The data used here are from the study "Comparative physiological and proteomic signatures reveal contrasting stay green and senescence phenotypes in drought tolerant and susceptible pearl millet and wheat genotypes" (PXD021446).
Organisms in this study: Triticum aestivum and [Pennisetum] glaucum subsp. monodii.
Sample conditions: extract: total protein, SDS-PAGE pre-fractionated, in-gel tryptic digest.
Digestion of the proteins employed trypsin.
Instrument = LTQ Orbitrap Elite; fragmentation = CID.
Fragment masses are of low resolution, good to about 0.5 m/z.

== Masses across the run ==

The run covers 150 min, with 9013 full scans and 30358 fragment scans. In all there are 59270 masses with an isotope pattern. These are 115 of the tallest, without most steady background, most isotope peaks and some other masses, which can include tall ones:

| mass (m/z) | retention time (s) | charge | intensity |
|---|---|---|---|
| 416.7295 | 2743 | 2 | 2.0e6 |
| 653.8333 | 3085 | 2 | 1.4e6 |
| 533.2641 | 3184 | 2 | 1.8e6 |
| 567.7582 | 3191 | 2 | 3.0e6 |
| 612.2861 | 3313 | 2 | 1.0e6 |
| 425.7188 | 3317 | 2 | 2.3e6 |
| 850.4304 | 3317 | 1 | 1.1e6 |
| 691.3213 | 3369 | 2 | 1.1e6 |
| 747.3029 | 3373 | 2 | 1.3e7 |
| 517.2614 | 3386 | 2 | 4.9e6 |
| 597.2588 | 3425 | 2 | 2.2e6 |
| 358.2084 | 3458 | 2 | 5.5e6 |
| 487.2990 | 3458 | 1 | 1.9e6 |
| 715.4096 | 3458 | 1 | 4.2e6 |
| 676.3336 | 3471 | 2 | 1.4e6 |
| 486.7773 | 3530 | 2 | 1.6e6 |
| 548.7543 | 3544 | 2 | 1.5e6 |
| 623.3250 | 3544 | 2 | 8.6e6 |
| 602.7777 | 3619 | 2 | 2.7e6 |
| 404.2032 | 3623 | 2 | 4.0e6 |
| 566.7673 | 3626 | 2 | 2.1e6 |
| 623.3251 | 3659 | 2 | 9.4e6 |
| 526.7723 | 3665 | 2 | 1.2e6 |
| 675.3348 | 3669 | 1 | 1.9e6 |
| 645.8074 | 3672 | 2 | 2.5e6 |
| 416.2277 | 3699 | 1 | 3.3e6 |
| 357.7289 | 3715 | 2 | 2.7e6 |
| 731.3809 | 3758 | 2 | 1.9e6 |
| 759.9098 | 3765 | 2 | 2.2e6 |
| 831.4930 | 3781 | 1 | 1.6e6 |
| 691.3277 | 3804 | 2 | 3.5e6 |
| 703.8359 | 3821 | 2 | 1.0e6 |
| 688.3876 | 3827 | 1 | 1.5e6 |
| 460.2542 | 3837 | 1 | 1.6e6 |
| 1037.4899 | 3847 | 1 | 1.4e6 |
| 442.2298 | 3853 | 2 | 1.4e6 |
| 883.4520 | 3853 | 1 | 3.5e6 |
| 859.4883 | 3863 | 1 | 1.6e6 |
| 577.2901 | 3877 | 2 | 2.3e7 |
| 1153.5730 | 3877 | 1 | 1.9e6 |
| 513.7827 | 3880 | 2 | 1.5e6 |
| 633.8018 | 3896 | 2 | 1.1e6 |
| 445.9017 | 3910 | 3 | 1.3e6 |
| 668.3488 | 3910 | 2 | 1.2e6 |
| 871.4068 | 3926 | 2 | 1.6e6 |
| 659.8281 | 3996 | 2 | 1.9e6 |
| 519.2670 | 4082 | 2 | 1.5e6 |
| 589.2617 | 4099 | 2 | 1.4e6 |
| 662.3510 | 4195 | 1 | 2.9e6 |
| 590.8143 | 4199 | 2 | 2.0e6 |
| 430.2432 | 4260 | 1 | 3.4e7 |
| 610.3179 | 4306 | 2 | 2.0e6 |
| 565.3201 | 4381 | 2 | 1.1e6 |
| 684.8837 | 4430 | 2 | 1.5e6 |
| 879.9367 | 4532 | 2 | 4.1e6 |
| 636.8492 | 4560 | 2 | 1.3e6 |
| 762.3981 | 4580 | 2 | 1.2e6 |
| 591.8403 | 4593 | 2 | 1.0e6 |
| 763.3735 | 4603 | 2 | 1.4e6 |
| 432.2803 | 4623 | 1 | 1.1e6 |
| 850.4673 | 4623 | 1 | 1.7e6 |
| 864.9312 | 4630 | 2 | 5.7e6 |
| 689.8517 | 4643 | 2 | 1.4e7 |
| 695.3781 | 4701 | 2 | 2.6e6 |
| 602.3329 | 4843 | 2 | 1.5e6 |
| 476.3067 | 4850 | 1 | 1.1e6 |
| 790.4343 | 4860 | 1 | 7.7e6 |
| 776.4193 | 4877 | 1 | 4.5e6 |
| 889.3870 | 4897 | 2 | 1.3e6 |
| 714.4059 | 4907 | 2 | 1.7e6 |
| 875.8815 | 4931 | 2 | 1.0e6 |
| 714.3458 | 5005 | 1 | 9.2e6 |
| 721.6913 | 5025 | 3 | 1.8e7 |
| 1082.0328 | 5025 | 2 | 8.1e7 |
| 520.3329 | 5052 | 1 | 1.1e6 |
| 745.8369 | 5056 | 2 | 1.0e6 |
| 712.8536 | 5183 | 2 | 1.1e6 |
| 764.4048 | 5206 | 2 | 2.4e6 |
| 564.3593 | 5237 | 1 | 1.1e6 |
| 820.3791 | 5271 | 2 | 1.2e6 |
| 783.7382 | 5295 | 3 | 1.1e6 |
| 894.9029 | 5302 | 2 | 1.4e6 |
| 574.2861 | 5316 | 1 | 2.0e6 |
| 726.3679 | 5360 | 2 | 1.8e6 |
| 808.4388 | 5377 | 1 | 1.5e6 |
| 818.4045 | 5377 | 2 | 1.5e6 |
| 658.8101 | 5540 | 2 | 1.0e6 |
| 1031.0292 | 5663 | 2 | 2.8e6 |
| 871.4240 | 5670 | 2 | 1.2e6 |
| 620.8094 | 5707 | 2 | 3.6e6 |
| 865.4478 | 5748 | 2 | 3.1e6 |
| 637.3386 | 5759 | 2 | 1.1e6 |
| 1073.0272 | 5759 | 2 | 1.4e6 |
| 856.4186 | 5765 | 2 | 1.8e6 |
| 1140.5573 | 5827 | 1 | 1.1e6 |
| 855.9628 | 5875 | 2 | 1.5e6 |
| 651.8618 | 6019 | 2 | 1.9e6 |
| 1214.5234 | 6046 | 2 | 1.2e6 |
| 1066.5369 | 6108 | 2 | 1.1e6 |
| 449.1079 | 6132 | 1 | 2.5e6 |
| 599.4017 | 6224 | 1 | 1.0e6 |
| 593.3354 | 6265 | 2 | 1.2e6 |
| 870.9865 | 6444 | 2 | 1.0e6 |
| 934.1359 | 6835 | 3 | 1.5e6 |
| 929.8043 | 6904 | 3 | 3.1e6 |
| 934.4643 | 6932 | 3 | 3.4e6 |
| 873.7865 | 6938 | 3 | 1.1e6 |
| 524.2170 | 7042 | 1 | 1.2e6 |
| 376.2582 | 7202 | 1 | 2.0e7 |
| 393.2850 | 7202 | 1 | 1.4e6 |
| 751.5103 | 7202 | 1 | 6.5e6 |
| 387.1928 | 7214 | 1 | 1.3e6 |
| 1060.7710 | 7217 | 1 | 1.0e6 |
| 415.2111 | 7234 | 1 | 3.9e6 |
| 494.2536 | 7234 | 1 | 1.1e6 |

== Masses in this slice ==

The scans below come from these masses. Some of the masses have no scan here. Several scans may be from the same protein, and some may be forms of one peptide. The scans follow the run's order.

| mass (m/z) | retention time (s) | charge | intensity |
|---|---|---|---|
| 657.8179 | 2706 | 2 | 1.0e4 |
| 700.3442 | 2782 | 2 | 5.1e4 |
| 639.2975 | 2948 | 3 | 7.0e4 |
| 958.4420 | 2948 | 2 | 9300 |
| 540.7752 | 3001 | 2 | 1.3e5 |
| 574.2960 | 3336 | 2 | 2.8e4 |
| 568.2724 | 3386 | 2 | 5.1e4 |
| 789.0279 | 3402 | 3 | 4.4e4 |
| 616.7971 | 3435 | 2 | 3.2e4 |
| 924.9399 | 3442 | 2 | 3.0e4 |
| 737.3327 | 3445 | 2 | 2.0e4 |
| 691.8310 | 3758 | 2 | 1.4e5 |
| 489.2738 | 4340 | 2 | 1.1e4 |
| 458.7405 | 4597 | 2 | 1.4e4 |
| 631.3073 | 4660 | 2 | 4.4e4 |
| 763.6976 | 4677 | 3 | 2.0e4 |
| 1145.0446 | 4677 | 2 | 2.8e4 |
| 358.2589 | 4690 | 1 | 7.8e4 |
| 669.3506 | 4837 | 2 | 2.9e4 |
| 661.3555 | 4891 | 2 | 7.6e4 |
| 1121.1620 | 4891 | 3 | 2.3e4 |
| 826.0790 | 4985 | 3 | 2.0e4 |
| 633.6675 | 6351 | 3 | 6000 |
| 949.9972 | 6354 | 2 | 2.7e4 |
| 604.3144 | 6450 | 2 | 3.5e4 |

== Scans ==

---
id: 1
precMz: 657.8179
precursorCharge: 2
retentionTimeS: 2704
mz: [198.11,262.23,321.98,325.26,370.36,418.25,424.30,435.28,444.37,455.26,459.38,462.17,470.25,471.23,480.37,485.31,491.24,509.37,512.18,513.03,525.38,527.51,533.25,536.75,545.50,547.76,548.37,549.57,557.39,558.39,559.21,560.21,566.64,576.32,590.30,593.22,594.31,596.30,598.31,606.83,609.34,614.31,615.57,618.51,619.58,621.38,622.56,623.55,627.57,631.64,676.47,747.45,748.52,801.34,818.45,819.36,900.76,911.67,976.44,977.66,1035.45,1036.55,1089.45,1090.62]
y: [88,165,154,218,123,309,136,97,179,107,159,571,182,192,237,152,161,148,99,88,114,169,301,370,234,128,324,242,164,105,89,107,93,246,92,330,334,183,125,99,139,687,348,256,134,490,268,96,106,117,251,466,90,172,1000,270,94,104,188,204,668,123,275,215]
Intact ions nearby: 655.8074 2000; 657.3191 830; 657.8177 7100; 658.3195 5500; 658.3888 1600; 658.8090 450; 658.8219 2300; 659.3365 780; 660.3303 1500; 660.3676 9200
Sequence: QPIGTAAQGGGDDK [near certain, 99%]
Fragment annotation:
| m/z | ion |
|---|---|
| 818.45 | y9 |
| 621.38 | b7-H2O |
| 747.45 | y8 |
| 548.37 | y6 |
| 819.36 | y9 M+1 |
| 676.47 | y7 |
| 480.37 | b5-NH3 |
| 545.50 | y12 2+ |
| 976.44 | y11 |
| 262.23 | y2 |
| 491.24 | y5 |
| 748.52 | y8 M+1 |

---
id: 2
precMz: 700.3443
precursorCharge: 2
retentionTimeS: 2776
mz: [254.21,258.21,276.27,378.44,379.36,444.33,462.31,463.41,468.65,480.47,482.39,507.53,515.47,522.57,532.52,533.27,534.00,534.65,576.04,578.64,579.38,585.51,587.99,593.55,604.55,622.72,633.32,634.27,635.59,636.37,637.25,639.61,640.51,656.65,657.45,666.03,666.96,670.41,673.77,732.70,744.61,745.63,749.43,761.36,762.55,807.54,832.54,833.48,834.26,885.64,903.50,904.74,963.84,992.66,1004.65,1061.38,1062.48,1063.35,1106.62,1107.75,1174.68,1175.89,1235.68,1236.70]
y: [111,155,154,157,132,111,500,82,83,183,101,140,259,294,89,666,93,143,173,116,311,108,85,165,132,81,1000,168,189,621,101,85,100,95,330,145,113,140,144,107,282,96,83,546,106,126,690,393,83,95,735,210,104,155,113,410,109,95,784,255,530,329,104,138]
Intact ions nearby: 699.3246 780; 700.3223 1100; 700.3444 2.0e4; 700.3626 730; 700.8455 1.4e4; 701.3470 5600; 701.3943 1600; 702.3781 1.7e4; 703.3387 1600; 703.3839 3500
Sequence: QPIGTAAQGGGADEK [near certain, 99%]
Fragment annotation:
| m/z | ion |
|---|---|
| 633.32 | y7 |
| 1106.62 | b13-H2O |
| 903.50 | y10 |
| 832.54 | y9 |
| 636.37 | y14 2+ |
| 761.36 | y8 |
| 1174.68 | y13 |
| 462.31 | y4 |
| 1061.38 | y12 |
| 833.48 | y9 M+1 |
| 1107.75 | b13-H2O M+1 |
| 634.27 | y7 M+1 |
| 258.21 | y2-H2O |
| 276.27 | y2 |
| 1236.70 | b14-NH3 |
| 807.54 | b9-NH3 |
| 1004.65 | y11 |
| 1062.48 | y12 M+1 |
| 762.55 | y8 M+1 |
| 1235.68 | b14-H2O |
| 587.99 | y13 2+ |
| 749.43 | b8-H2O |
| 463.41 | y4 M+1 |

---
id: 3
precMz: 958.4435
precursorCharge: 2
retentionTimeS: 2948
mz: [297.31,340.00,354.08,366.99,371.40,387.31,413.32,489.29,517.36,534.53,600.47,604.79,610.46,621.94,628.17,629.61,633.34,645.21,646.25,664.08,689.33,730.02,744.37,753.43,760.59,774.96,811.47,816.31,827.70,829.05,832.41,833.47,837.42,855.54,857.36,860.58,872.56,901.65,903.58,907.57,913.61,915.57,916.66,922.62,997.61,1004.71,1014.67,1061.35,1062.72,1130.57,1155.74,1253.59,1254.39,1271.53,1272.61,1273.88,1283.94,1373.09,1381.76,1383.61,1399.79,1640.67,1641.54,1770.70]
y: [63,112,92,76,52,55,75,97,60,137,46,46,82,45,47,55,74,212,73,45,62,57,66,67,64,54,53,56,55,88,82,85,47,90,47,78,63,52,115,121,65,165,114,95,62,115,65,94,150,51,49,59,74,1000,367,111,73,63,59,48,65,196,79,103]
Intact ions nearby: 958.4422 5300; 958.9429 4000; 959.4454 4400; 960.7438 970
Against scan 2, the neutral mass is about 516.20 Da heavier. Shared peaks include that scan's y7, y9, y10, y11 and y12.
Sequence: YSEHQPIGTAAQGGGADEK [near certain, 99%]
Fragment annotation:
| m/z | ion |
|---|---|
| 1271.53 | y14 |
| 1272.61 | y14 M+1 |
| 645.21 | b5 |
| 1640.67 | b17 |
| 1004.71 | y11 |
| 903.58 | y10 |
| 489.29 | a4 |
| 1061.35 | y12 |
| 855.54 | b7 |
| 833.47 | y17 2+ |
| 832.41 | y9 |
| 1641.54 | b17 M+1 |
| 633.34 | y7 |
| 646.25 | b5 M+1 |
| 744.37 | y8-NH3 |
| 1399.79 | y15 |
| 517.36 | b4 |
| 1381.76 | y15-H2O |
| 1253.59 | y14-H2O |
| 1155.74 | b11 |
| 837.42 | b7-H2O |
| 628.17 | b5-NH3 |

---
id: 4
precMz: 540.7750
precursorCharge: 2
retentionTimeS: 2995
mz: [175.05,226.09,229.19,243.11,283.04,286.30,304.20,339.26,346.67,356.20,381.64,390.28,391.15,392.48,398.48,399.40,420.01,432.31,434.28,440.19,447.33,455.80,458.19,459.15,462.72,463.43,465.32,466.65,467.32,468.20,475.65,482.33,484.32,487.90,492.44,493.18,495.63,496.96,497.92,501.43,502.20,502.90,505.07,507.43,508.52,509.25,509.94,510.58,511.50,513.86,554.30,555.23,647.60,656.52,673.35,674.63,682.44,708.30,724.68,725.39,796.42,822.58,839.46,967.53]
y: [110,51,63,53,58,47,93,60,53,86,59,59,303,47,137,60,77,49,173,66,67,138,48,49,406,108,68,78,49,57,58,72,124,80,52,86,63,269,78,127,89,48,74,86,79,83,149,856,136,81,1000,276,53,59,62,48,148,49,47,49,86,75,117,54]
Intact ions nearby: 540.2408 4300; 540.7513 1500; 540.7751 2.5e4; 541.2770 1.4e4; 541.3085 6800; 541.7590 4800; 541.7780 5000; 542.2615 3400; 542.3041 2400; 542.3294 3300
Sequence: LGANK[Carbamyl]YSER [likely, 80%]; [Carbamyl]-LGANKYSER [long shot, 10%]
Localization is not certain.
Fragment annotation for the leading candidate:
| m/z | ion |
|---|---|
| 554.30 | y4 |
| 391.15 | y3 |
| 555.23 | y4 M+1 |
| 455.80 | y7 2+ |
| 484.32 | y8 2+ |
| 839.46 | y6 |
| 175.05 | y1 |
| 304.20 | y2 |
| 356.20 | b4 |
| 509.25 | b5-H2O |
| 673.35 | b6-NH3 |
| 339.26 | b4-NH3 |
| 967.53 | y8 |
| 708.30 | y5-NH3 |
| 725.39 | y5 |

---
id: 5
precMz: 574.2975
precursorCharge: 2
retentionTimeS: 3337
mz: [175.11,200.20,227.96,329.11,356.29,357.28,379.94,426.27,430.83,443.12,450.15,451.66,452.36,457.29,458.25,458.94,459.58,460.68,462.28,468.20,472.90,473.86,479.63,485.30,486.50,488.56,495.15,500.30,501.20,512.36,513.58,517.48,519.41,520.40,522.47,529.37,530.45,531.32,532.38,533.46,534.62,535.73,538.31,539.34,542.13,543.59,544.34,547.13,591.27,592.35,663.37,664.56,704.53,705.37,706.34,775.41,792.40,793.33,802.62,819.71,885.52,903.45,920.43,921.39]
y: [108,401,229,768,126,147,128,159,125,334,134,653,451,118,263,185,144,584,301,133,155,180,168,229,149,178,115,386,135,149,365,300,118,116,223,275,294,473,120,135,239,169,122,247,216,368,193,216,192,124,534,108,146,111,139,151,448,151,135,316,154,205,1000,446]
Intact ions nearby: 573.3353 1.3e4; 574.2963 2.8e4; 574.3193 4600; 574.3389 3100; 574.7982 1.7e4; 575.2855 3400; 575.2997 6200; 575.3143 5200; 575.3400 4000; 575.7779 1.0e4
Sequence: NIQEYK[Carbamyl]GPR [very likely, 85%]
Fragment annotation:
| m/z | ion |
|---|---|
| 920.43 | y7 |
| 329.11 | y3 |
| 460.68 | y7 2+ |
| 663.37 | y5 |
| 792.40 | y6 |
| 921.39 | y7 M+1 |
| 200.20 | a2 |
| 500.30 | y4 |
| 517.48 | y8 2+ |
| 485.30 | b4 |
| 903.45 | y7-NH3 |
| 775.41 | y6-NH3 |
| 793.33 | y6 M+1 |
| 501.20 | y4 M+1 |
| 468.20 | b4-NH3 |
| 356.29 | b3 |
| 457.29 | a4 |
| 175.11 | y1 |
| 664.56 | y5 M+1 |

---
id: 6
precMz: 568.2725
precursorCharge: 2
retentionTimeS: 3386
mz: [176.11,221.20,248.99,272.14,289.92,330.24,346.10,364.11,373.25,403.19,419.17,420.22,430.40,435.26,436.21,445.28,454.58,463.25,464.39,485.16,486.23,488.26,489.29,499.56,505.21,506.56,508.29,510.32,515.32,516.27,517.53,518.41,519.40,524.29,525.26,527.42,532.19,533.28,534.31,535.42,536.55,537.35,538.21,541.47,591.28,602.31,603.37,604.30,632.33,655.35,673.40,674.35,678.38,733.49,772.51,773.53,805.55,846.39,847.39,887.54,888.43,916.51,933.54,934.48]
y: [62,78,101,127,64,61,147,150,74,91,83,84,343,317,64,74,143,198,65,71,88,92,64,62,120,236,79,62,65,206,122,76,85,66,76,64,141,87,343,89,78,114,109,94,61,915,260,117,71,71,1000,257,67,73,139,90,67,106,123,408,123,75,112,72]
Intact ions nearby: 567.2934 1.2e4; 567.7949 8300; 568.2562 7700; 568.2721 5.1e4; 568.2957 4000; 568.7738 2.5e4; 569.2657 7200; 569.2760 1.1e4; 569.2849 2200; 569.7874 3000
Sequence: FTDVAGDGTPR [near certain, 99%]
Fragment annotation:
| m/z | ion |
|---|---|
| 673.40 | y7 |
| 602.31 | y6 |
| 887.54 | y9 |
| 430.40 | y4 |
| 534.31 | b5 |
| 435.26 | a4 or y9-H2O 2+ |
| 603.37 | y6 M+1 |
| 674.35 | y7 M+1 |
| 516.27 | b5-H2O |
| 463.25 | b4 |
| 364.11 | b3 |
| 346.10 | b3-H2O |
| 772.51 | y8 |
| 272.14 | y2 |
| 888.43 | y9 M+1 |
| 846.39 | b9-H2O |
| 248.99 | b2 |
| 773.53 | y8 M+1 |
| 535.42 | b5 M+1 |
| 221.20 | a2 |
| 445.28 | b4-H2O |
| 373.25 | y3 |
| 655.35 | y7-H2O |
| 678.38 | a7 |
| 464.39 | b4 M+1 |
| 527.42 | y5-H2O |
| 591.28 | b6 |

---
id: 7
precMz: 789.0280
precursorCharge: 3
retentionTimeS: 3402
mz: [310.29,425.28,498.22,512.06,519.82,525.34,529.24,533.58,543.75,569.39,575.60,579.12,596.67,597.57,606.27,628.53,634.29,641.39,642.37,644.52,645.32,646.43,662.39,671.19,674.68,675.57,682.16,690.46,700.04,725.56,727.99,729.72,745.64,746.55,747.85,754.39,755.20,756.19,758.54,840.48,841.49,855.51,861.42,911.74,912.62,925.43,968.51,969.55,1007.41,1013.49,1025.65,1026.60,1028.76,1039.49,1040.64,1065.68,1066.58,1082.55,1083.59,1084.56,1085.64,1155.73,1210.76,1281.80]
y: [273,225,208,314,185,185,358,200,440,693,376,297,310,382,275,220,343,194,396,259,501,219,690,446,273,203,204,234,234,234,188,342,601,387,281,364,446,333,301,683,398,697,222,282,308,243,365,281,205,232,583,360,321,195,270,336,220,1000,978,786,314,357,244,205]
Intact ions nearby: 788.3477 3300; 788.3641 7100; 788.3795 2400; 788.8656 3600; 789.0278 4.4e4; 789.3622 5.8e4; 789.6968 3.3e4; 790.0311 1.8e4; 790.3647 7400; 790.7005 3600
Against scan 3, this peptide measures about 449.19 Da heavier. Shared peaks include that scan's b5, b7 and b11. Shifted by that mass: that scan's y7 to 1082.55 (y10 here), y9 to 1281.80 (y12 here).
Sequence: YSEHQPIGTAAQGGGADEK[Carbamyl]DYK [very likely, 90%]
Fragment annotation:
| m/z | ion |
|---|---|
| 1082.55 | y10 |
| 855.51 | b7 |
| 840.48 | y6 |
| 1025.65 | y9 |
| 645.32 | b5 |
| 671.19 | b13 2+ |
| 841.49 | y6 M+1 |
| 642.37 | b12 2+ |
| 968.51 | y8 |
| 1026.60 | y9 M+1 |
| 1155.73 | b11 |
| 1028.76 | b20 2+ |
| 912.62 | b8 |
| 969.55 | y8 M+1 |
| 606.27 | y11 2+ |
| 310.29 | y2 |
| 1210.76 | y11 |
| 925.43 | y18 2+ |
| 725.56 | y5 |
| 690.46 | b14-H2O 2+ |
| 1013.49 | b9 |
| 425.28 | y3 |
| 646.43 | b5 M+1 |
| 1281.80 | y12 |
| 641.39 | y12 2+ |

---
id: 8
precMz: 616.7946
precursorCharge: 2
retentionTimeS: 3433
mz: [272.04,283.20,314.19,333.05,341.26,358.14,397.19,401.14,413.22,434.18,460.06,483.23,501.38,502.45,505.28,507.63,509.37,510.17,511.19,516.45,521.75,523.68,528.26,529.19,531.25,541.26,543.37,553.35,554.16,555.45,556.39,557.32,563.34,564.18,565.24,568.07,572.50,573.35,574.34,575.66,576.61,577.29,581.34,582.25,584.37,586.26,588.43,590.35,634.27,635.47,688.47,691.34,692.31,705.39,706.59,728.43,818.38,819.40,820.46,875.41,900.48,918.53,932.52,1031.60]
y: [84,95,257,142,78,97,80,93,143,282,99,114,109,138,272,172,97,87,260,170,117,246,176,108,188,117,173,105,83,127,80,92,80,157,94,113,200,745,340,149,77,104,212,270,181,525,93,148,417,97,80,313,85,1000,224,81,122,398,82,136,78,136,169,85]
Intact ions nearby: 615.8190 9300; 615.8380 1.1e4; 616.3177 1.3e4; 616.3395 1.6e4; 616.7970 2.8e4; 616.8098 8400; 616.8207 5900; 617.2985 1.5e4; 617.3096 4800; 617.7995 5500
Sequence: DANGGLAEATASR [near certain, 99%]
Fragment annotation:
| m/z | ion |
|---|---|
| 705.39 | y7 |
| 634.27 | y6 |
| 434.18 | y4 |
| 505.28 | y5 |
| 582.25 | b7-NH3 |
| 511.19 | b6-NH3 |
| 581.34 | b7-H2O |
| 528.26 | b6 |
| 932.52 | y10 |
| 875.41 | y9 |
| 818.38 | y8 |
| 358.14 | b4 |
| 635.47 | y6 M+1 |
| 283.20 | b3-H2O |
| 728.43 | b8 |
| 397.19 | b5-H2O |
| 688.47 | y7-NH3 |
| 341.26 | b4-NH3 |
| 900.48 | b10 |

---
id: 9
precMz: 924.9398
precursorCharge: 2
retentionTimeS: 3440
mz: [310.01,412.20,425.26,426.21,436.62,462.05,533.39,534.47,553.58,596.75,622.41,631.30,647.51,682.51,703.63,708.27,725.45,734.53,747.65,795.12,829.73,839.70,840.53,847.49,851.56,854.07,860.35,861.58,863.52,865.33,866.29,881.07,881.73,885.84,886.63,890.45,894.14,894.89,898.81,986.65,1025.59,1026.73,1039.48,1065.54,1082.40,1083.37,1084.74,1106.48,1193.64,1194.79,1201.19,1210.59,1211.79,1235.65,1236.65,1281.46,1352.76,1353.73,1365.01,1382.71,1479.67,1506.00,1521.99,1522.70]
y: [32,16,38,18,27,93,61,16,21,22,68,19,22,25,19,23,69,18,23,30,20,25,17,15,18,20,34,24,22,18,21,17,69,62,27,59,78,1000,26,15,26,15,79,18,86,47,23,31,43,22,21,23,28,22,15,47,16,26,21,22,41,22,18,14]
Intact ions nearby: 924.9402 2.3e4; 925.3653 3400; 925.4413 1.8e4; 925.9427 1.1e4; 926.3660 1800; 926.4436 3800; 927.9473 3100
Compared with scan 7, the neutral mass is about 516.20 Da lighter. Recurring here: scan 7's y3, y5, y9, y10 and y11.
Sequence: QPIGTAAQGGGADEK[Carbamyl]DYK [very likely, 85%]
Fragment annotation:
| m/z | ion |
|---|---|
| 1082.40 | y10 |
| 725.45 | y5 |
| 622.41 | b7-NH3 |
| 1083.37 | y10 M+1 |
| 1193.64 | y11-NH3 |
| 425.26 | y3 |
| 1106.48 | b13-H2O |
| 1025.59 | y9 |
| 1210.59 | y11 |
| 863.52 | b10-H2O |
| 1235.65 | b14-H2O |
| 1194.79 | y11-NH3 M+1 |
| 1026.73 | y9 M+1 |

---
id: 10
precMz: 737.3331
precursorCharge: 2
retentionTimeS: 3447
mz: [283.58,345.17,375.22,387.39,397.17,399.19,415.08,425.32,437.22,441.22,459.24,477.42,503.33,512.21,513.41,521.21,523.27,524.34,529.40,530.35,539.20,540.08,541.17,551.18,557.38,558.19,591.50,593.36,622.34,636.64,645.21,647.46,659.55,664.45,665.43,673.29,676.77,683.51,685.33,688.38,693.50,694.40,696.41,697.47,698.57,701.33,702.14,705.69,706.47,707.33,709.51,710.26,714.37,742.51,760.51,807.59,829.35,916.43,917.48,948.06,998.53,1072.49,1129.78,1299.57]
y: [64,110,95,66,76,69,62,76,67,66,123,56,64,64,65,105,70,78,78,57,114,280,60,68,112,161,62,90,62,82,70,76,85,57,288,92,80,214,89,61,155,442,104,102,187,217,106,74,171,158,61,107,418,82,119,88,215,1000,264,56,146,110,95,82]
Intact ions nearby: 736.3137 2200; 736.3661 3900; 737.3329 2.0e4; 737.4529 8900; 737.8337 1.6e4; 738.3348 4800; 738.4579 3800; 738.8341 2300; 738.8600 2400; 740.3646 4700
Sequence: DGGDGGVSDPNQSIR [near certain, 99%]
Fragment annotation:
| m/z | ion |
|---|---|
| 916.43 | y8 |
| 714.37 | y6 |
| 917.48 | y8 M+1 |
| 829.35 | y7 |
| 558.19 | b7 |
| 998.53 | y9-NH3 |
| 1072.49 | y10 |
| 345.17 | b4 |
| 696.41 | y6-H2O |
| 375.22 | y3 |
| 1299.57 | b14 |
| 645.21 | b8 |
| 441.22 | b6-H2O |
| 503.33 | y4 |

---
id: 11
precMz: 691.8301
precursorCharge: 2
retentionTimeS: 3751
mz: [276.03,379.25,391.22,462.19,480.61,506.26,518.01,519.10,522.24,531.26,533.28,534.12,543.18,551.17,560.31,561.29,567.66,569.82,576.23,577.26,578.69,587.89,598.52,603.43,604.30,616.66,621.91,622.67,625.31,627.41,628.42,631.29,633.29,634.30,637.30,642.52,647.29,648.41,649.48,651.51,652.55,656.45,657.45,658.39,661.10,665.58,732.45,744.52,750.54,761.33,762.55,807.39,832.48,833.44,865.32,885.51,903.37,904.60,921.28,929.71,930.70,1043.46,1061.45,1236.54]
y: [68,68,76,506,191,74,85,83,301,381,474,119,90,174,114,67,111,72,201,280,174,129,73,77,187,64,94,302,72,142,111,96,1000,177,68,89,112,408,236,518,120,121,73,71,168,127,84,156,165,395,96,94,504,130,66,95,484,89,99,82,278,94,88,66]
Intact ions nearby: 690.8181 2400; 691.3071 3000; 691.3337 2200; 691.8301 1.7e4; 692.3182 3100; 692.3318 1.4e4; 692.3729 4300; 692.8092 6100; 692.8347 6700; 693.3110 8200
Compared with scan 2, the neutral mass is about 17.03 Da lighter. Recurring here: that scan's y2, y4, y7, y8, y9, y10, y12 and y13 2+.
Sequence: [Gln->pyro-Glu]-QPIGTAAQGGGADEK [near certain, 99%]
Fragment annotation:
| m/z | ion |
|---|---|
| 633.29 | y7 |
| 462.19 | y4 |
| 832.48 | y9 |
| 903.37 | y10 |
| 533.28 | b6-H2O |
| 761.33 | y8 |
| 531.26 | y12 2+ |
| 576.23 | y6 |
| 604.30 | b7-H2O |
| 634.30 | y7 M+1 |
| 551.17 | b6 |
| 750.54 | b8 |
| 833.44 | y9 M+1 |
| 587.89 | y13 2+ |
| 921.28 | b11 |
| 1043.46 | y12-H2O |
| 807.39 | b9 |
| 1061.45 | y12 |
| 732.45 | b8-H2O |
| 391.22 | y3 |
| 379.25 | b4 |
| 276.03 | y2 |
| 1236.54 | b14 |

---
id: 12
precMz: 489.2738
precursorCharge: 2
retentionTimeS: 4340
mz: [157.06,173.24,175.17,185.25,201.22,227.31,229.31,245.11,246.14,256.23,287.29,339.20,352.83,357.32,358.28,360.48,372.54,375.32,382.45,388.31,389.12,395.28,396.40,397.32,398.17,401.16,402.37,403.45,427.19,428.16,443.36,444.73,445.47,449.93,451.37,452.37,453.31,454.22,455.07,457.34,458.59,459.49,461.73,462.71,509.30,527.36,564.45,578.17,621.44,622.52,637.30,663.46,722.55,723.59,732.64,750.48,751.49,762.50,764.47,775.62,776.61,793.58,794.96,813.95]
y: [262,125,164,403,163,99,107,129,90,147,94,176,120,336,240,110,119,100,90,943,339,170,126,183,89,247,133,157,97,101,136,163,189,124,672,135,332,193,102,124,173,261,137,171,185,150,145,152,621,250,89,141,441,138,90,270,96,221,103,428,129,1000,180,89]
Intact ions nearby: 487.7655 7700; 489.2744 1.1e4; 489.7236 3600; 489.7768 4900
Sequence: ALATGIFER [near certain, 99%]
Fragment annotation:
| m/z | ion |
|---|---|
| 793.58 | y7 |
| 451.37 | y3 |
| 621.44 | y5 |
| 722.55 | y6 |
| 185.25 | b2 |
| 357.32 | b4 |
| 622.52 | y5 M+1 |
| 175.17 | y1 |
| 527.36 | b6 |
| 256.23 | b3 |
| 564.45 | y4 |
| 723.59 | y6 M+1 |
| 452.37 | y3 M+1 |
| 287.29 | y2-NH3 |

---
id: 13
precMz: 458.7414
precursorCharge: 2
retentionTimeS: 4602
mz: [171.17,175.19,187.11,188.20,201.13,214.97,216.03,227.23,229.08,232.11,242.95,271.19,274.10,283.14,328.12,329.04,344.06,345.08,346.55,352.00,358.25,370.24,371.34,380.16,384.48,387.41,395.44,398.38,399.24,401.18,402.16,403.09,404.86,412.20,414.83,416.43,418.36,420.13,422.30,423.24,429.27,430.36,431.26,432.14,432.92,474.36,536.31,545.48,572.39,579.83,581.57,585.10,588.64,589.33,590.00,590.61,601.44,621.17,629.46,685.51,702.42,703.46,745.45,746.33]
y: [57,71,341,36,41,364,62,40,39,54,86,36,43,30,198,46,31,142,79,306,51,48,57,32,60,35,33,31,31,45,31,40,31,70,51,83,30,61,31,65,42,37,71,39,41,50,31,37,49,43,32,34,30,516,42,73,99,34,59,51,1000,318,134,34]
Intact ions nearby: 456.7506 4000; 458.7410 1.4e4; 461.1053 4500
Sequence: DVLEDIGR [likely, 80%]
Fragment annotation:
| m/z | ion |
|---|---|
| 702.42 | y6 |
| 589.33 | y5 |
| 214.97 | b2 |
| 187.11 | a2 |
| 703.46 | y6 M+1 |
| 352.00 | y6 2+ |
| 328.12 | b3 |
| 345.08 | y3 |
| 175.19 | y1 |
| 232.11 | y2 |

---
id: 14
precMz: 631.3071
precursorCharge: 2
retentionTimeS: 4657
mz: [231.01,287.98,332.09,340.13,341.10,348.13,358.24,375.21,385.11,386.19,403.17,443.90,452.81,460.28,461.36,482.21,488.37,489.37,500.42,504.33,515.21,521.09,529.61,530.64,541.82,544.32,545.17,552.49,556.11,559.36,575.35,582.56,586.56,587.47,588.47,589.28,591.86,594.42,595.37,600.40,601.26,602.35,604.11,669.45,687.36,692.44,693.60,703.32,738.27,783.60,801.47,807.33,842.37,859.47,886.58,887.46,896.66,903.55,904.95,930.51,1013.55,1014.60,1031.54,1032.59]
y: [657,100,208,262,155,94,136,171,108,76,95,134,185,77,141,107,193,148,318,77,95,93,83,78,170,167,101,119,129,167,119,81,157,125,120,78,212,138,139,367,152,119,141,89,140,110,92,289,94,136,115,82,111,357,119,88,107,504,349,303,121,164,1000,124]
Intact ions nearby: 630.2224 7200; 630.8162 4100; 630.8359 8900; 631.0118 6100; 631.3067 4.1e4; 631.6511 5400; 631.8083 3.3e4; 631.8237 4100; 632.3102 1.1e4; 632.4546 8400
Sequence: FAELNQGVATPD [near certain, 99%]
Fragment annotation:
| m/z | ion |
|---|---|
| 1031.54 | b10 |
| 231.01 | y2 |
| 859.47 | b8 |
| 930.51 | b9 |
| 703.32 | b6 |
| 332.09 | y3 |
| 559.36 | y6 |
| 1014.60 | b10-NH3 |
| 461.36 | b4 |
| 687.36 | y7 |
| 1032.59 | b10 M+1 |
| 1013.55 | b10-H2O |
| 575.35 | b5 |
| 801.47 | y8 |
| 842.37 | b8-NH3 |
| 403.17 | y4 |
| 348.13 | b3 |

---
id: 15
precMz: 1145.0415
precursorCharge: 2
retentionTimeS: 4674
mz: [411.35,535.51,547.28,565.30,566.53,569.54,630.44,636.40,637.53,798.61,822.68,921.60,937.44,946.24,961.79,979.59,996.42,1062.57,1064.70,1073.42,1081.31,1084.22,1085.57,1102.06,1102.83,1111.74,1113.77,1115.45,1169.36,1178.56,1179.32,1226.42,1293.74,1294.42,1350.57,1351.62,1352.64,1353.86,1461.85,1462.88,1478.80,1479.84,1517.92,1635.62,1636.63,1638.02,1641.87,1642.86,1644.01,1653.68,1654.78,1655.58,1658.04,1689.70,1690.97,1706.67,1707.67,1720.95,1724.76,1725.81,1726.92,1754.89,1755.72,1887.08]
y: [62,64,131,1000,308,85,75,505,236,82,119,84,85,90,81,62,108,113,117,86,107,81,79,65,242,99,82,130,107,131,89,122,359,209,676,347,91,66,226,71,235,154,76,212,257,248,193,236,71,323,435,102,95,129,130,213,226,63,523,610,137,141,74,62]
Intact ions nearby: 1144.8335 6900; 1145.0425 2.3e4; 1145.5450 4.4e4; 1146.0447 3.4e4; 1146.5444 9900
Sequence: GFQTTLYQGN[Deamidated]GGGANSVAPGYTK [very likely, 95%]
Fragment annotation:
| m/z | ion |
|---|---|
| 565.30 | y5 |
| 1350.57 | y15 |
| 1725.81 | b18 M+1 |
| 1724.76 | b18 |
| 636.40 | y6 |
| 1293.74 | y14 |
| 1351.62 | y15 M+1 |
| 1653.68 | b17 |
| 1636.63 | b17-NH3 |
| 637.53 | y6 M+1 |
| 1642.86 | y17 M+1 |
| 1478.80 | y16 |
| 1641.87 | y17 |
| 1479.84 | y16 M+1 |
| 1754.89 | y18 |
| 547.28 | y5-H2O |
| 1178.56 | y13 |
| 822.68 | y8 |
| 1064.70 | y11 |
| 996.42 | b9 |
| 1111.74 | b10 |
| 921.60 | b8-H2O |
| 630.44 | b6-H2O |
| 1755.72 | y18 M+1 |
| 535.51 | b5 |
| 979.59 | b9-NH3 |
| 411.35 | y3 |

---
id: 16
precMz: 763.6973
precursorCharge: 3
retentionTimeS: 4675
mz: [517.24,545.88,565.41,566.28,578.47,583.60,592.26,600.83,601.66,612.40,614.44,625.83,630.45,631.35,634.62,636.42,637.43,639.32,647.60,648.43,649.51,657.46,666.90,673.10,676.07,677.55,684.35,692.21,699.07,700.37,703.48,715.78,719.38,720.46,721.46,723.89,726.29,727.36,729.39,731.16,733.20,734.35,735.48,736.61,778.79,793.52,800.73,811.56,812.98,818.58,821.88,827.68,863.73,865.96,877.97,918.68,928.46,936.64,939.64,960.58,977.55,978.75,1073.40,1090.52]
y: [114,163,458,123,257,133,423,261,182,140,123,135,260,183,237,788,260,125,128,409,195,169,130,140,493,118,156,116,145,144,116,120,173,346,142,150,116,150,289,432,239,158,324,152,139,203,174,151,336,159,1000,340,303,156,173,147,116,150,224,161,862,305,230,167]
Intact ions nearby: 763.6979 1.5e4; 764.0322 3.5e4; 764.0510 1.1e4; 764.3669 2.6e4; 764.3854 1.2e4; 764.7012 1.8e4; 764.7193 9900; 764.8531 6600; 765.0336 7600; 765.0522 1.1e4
Sequence: GFQTTLYQGN[Deamidated]GGGANSVAPGYTK [very likely, 90%]
Fragment annotation:
| m/z | ion |
|---|---|
| 821.88 | y17 2+ |
| 636.42 | y6 |
| 676.07 | y15 2+ |
| 565.41 | y5 |
| 648.43 | b6 |
| 827.68 | b17 2+ |
| 735.48 | y7 |
| 630.45 | b6-H2O |
| 637.43 | y6 M+1 |
| 939.64 | b8 |
| 793.52 | b7-H2O |
| 649.51 | b6 M+1 |
| 877.97 | y18 2+ |
| 736.61 | y7 M+1 |
| 811.56 | b7 |
| 936.64 | y9 |
| 647.60 | y14 2+ |
| 566.28 | y5 M+1 |
| 677.55 | b14 2+ |
| 928.46 | y19 2+ |

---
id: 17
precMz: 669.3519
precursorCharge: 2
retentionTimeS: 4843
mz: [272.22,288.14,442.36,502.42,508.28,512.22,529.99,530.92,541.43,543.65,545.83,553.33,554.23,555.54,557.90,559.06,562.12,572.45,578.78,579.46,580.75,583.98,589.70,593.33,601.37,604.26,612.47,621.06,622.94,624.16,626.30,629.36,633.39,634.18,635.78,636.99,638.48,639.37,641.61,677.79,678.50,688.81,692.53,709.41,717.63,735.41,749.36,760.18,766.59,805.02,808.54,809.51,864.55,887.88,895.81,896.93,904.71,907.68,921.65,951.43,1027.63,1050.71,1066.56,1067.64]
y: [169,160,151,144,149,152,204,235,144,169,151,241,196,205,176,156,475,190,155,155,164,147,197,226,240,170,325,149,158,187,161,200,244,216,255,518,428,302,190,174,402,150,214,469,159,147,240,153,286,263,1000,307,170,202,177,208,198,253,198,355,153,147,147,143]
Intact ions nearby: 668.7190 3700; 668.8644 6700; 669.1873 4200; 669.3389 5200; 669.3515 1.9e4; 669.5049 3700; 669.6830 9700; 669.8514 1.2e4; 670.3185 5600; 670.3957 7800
Sequence: TADEIVDYIK[Carbamyl]K [likely, 70%]; TADEIVDYIKK[Carbamyl] [long shot, 20%]
Localization is not certain.
Fragment annotation for the leading candidate:
| m/z | ion |
|---|---|
| 808.54 | y6 |
| 709.41 | y5 |
| 809.51 | y6 M+1 |
| 629.36 | b6 |
| 921.65 | y7 |
| 288.14 | b3 |
| 512.22 | b5-H2O |
| 1050.71 | y8 |

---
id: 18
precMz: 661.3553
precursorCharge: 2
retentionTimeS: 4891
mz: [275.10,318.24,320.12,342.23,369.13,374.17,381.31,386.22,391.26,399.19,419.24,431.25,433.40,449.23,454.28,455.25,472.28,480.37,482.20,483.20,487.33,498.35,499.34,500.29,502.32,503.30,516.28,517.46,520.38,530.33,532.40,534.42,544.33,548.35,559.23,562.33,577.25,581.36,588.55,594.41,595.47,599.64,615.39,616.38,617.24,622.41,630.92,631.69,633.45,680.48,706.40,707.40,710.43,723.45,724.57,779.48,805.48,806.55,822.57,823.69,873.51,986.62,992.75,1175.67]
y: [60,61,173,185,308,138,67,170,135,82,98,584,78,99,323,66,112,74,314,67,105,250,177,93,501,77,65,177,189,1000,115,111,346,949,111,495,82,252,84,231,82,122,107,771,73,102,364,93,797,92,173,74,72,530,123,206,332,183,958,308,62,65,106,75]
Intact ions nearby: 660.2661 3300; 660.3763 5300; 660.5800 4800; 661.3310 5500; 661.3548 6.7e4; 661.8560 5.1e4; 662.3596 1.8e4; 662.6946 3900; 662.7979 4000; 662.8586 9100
Sequence: EAEGIVEYLK[Carbamyl]K [very likely, 90%]
Fragment annotation:
| m/z | ion |
|---|---|
| 822.57 | y6 |
| 431.25 | y3 |
| 723.45 | y5 |
| 482.20 | b5-H2O |
| 823.69 | y6 M+1 |
| 369.13 | b4-H2O |
| 581.36 | b6-H2O |
| 594.41 | y4 |
| 706.40 | y5-NH3 |
| 724.57 | y5 M+1 |
| 472.28 | a5 |
| 992.75 | y8 |
| 595.47 | y4 M+1 |
| 707.40 | y5-NH3 M+1 |
| 710.43 | b7-H2O |
| 483.20 | b5-H2O M+1 |
| 986.62 | b9-H2O |
| 873.51 | b8-H2O |
| 318.24 | y2 |

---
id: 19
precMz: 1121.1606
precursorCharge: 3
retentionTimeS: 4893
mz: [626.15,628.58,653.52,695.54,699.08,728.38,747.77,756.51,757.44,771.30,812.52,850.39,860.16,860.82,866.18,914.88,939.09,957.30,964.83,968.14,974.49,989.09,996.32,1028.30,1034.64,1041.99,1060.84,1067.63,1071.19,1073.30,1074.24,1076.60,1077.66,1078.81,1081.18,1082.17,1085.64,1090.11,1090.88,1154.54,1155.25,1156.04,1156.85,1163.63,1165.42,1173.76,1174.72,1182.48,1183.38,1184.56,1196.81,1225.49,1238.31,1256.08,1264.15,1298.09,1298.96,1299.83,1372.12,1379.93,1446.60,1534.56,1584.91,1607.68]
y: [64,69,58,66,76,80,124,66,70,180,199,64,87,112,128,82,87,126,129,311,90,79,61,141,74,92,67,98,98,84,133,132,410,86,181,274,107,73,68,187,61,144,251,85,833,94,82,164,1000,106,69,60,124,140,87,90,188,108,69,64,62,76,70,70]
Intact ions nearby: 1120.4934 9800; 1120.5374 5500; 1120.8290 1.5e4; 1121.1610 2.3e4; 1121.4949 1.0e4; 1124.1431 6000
Sequence: VRGDPRLSFYDDIGN[Deamidated]GSDEDEFENQETQK [long shot, 35%]
Fragment annotation:
| m/z | ion |
|---|---|
| 1028.30 | y18 2+ or b9 |
| 1173.76 | b10-H2O |
| 974.49 | b18-H2O 2+ |
| 1163.63 | a10 |
| 1174.72 | b10-H2O M+1 |
| 756.51 | y12 2+ |

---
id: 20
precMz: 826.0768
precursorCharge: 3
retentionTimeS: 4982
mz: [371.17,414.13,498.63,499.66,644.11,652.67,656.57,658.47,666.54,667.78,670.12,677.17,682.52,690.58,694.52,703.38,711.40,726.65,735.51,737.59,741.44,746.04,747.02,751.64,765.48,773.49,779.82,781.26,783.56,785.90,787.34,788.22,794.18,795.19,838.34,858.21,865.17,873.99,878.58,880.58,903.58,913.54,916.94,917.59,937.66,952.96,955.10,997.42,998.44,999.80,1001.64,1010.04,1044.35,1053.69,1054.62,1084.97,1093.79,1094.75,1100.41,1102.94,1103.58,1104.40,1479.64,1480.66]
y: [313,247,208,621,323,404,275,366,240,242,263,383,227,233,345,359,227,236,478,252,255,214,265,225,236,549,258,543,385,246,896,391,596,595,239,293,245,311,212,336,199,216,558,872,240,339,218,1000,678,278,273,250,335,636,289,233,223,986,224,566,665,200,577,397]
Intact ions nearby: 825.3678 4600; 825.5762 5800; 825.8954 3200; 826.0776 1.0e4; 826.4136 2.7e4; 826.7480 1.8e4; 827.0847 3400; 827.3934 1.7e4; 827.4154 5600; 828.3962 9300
Sequence: SAIVTTASATDQFGEPIEAESVPR [very likely, 90%]
Fragment annotation:
| m/z | ion |
|---|---|
| 997.42 | y9 |
| 787.34 | y7 |
| 998.44 | y9 M+1 |
| 1053.69 | y20 2+ or b21 2+ |
| 1479.64 | b15 |
| 1102.94 | y21 2+ or b22 2+ |
| 916.94 | y17 2+ |
| 1480.66 | b15 M+1 |
| 788.22 | y7 M+1 |
| 658.47 | y6 |
| 371.17 | y3 or b4 |
| 779.82 | b16-H2O 2+ |
| 1010.04 | b20 2+ |
| 838.34 | y15 2+ |
| 903.58 | b10 |

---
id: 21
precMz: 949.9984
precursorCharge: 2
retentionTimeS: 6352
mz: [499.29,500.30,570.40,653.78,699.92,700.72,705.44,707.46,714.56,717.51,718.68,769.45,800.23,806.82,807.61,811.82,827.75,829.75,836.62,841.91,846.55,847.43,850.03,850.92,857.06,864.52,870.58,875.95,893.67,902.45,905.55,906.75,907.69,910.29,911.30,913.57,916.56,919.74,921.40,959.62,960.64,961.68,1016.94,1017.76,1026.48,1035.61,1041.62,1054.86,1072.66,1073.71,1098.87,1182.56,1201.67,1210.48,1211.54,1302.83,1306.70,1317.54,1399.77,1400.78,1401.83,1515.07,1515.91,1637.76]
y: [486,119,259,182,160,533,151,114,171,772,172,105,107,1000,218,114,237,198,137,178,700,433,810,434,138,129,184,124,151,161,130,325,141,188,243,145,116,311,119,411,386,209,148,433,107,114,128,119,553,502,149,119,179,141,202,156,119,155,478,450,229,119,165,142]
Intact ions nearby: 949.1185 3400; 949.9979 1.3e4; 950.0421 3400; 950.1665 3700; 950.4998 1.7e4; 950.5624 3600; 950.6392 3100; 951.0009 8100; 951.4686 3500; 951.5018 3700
Sequence: LSSPDPTELLEFAGGLPR [near certain, 99%]
Fragment annotation:
| m/z | ion |
|---|---|
| 806.82 | y15 2+ |
| 850.03 | y16 2+ |
| 717.51 | y7 |
| 846.55 | y8 |
| 1072.66 | y10 |
| 700.72 | y13 2+ |
| 499.29 | y5 |
| 1399.77 | y13 |
| 847.43 | y8 M+1 |
| 959.62 | y9 |
| 570.40 | y6 |
| 1201.67 | y11 |
| 718.68 | y7 M+1 |
| 1302.83 | y12 |
| 893.67 | y17 2+ |
| 500.30 | b5 |
| 1182.56 | b11 |
| 1035.61 | b10-H2O |

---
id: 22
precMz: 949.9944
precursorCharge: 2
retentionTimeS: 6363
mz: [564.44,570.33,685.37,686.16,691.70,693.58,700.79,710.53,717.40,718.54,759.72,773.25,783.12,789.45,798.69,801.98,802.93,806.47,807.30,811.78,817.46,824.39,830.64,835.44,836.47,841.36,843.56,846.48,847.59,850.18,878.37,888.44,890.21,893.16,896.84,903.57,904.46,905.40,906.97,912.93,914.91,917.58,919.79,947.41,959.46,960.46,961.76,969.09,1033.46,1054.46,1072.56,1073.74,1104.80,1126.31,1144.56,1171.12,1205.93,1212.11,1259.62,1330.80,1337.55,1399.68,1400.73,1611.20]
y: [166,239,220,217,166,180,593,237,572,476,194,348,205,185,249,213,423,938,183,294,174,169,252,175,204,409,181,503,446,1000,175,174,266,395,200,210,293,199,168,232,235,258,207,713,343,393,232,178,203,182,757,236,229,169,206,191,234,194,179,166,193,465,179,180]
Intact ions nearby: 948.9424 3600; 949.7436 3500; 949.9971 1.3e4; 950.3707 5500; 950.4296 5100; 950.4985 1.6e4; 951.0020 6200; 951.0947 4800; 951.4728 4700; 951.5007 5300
The same precursor as scan 21 and at about the same time. The peaks in common include scan 21's y7, y8, y9, y10, y13, y13 2+, y15 2+ and y16 2+.
Sequence: LSSPDPTELLEFAGGLPR [near certain, 99%]
Fragment annotation:
| m/z | ion |
|---|---|
| 850.18 | y16 2+ |
| 806.47 | y15 2+ |
| 1072.56 | y10 |
| 700.79 | y13 2+ |
| 717.40 | y7 |
| 846.48 | y8 |
| 1399.68 | y13 |
| 959.46 | y9 |
| 570.33 | y6 |
| 1073.74 | y10 M+1 |

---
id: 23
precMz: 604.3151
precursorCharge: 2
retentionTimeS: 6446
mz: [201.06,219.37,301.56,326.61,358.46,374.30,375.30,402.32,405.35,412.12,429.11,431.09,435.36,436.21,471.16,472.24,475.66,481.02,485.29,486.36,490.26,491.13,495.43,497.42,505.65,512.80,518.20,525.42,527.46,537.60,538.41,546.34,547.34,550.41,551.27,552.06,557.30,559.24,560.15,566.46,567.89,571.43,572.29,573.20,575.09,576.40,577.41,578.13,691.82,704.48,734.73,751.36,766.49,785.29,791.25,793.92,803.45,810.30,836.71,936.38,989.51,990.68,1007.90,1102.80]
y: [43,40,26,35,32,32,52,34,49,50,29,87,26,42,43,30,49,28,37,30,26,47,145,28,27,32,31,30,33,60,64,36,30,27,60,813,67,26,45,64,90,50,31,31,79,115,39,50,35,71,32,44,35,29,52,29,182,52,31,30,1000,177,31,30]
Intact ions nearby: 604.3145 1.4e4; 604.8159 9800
Sequence: TVIQDFVADIS [near certain, 99%]
Fragment annotation:
| m/z | ion |
|---|---|
| 989.51 | b9 |
| 803.45 | b7 |
| 990.68 | b9 M+1 |
| 495.43 | y9-H2O 2+ or b9 2+ |
| 704.48 | b6 |
| 557.30 | b5 |
| 405.35 | y4 |

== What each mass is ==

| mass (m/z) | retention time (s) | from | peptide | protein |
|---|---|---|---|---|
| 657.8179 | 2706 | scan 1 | QPIGTAAQGGGDDK | a variant or close relative of Aquaporin (A0A1D6AM47) |
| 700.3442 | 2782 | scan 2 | QPIGTAAQGGGADEK | Aquaporin (A0A1D6AM47) |
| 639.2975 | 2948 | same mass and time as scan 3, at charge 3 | YSEHQPIGTAAQGGGADEK | Aquaporin (A0A1D6AM47) |
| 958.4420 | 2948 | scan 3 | YSEHQPIGTAAQGGGADEK | Aquaporin (A0A1D6AM47) |
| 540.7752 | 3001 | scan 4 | LGANK[Carbamyl]YSER (site uncertain) | a variant or close relative of Aquaporin (A0A1D6AM47) |
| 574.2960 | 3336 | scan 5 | NIQEYK[Carbamyl]GPR | PDI |
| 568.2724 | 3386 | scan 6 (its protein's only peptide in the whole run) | FTDVAGDGTPR | Chloride conductance regulatory protein ICln (A0A3B6IUM9) (rests on one peptide) |
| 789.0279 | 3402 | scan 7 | YSEHQPIGTAAQGGGADEK[Carbamyl]DYK | Aquaporin (A0A1D6AM47) |
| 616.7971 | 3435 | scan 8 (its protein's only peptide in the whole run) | DANGGLAEATASR | Protein arginine N-methyltransferase 1 (A0A9R1KT08) (rests on one peptide) |
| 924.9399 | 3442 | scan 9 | QPIGTAAQGGGADEK[Carbamyl]DYK | Aquaporin (A0A1D6AM47) |
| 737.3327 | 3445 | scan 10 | DGGDGGVSDPNQSIR | Acc-1 |
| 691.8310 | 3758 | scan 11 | [Gln->pyro-Glu]-QPIGTAAQGGGADEK | Aquaporin (A0A1D6AM47) |
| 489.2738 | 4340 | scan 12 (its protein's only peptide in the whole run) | ALATGIFER | XIPI (rests on one peptide) |
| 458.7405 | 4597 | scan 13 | DVLEDIGR (uncertain) | HECT-type E3 ubiquitin transferase (A0A3B6KDR3), if the peptide is right |
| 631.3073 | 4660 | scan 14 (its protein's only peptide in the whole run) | FAELNQGVATPD | Mitochondrial import inner membrane translocase subunit (A0A9R1KYB1) (rests on one peptide) |
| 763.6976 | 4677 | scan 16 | GFQTTLYQGN[Deamidated]GGGANSVAPGYTK | Aquaporin (A0A1D6AM47) |
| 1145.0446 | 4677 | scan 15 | GFQTTLYQGN[Deamidated]GGGANSVAPGYTK | Aquaporin (A0A1D6AM47) |
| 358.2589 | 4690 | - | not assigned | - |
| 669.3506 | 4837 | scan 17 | TADEIVDYIK[Carbamyl]K (site uncertain) | PDI |
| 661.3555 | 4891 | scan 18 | EAEGIVEYLK[Carbamyl]K | PDI |
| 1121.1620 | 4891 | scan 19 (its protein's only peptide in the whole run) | VRGDPRLSFYDDIGN[Deamidated]GSDEDEFENQETQK (only a guess) | FAM50A/XAP5 C-terminal domain-containing protein (W5FJN7), if the peptide is right (rests on one peptide) |
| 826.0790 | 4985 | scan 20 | SAIVTTASATDQFGEPIEAESVPR | Subtilisin-like protease (A0A077RY57) |
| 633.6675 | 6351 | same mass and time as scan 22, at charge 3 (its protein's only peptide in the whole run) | LSSPDPTELLEFAGGLPR | Uncharacterized protein (A0A3B6LGU5) (rests on one peptide) |
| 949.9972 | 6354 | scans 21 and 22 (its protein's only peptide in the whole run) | LSSPDPTELLEFAGGLPR | Uncharacterized protein (A0A3B6LGU5) (rests on one peptide) |
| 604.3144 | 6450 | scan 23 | TVIQDFVADIS | Subtilisin-like protease (A0A077RY57) |

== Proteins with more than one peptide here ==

- Scans 1, 2, 3, 4, 7, 9, 11, 15 and 16: 7 peptides of Aquaporin (LOC123129089, A0A1D6AM47, Triticum aestivum) or of its close relatives.
- Scans 5, 17 and 18: 3 peptides of Protein disulfide-isomerase (PDI, P52589, Triticum aestivum). These scans cover residues 128-147 and 476-486 of its 515 residues.
- Scans 20 and 23: 2 peptides of Subtilisin-like protease (TRAES_3BF013900010CFD_c1, A0A077RY57, Triticum aestivum). These scans cover residues 552-575 and 726-736 of its 736 residues.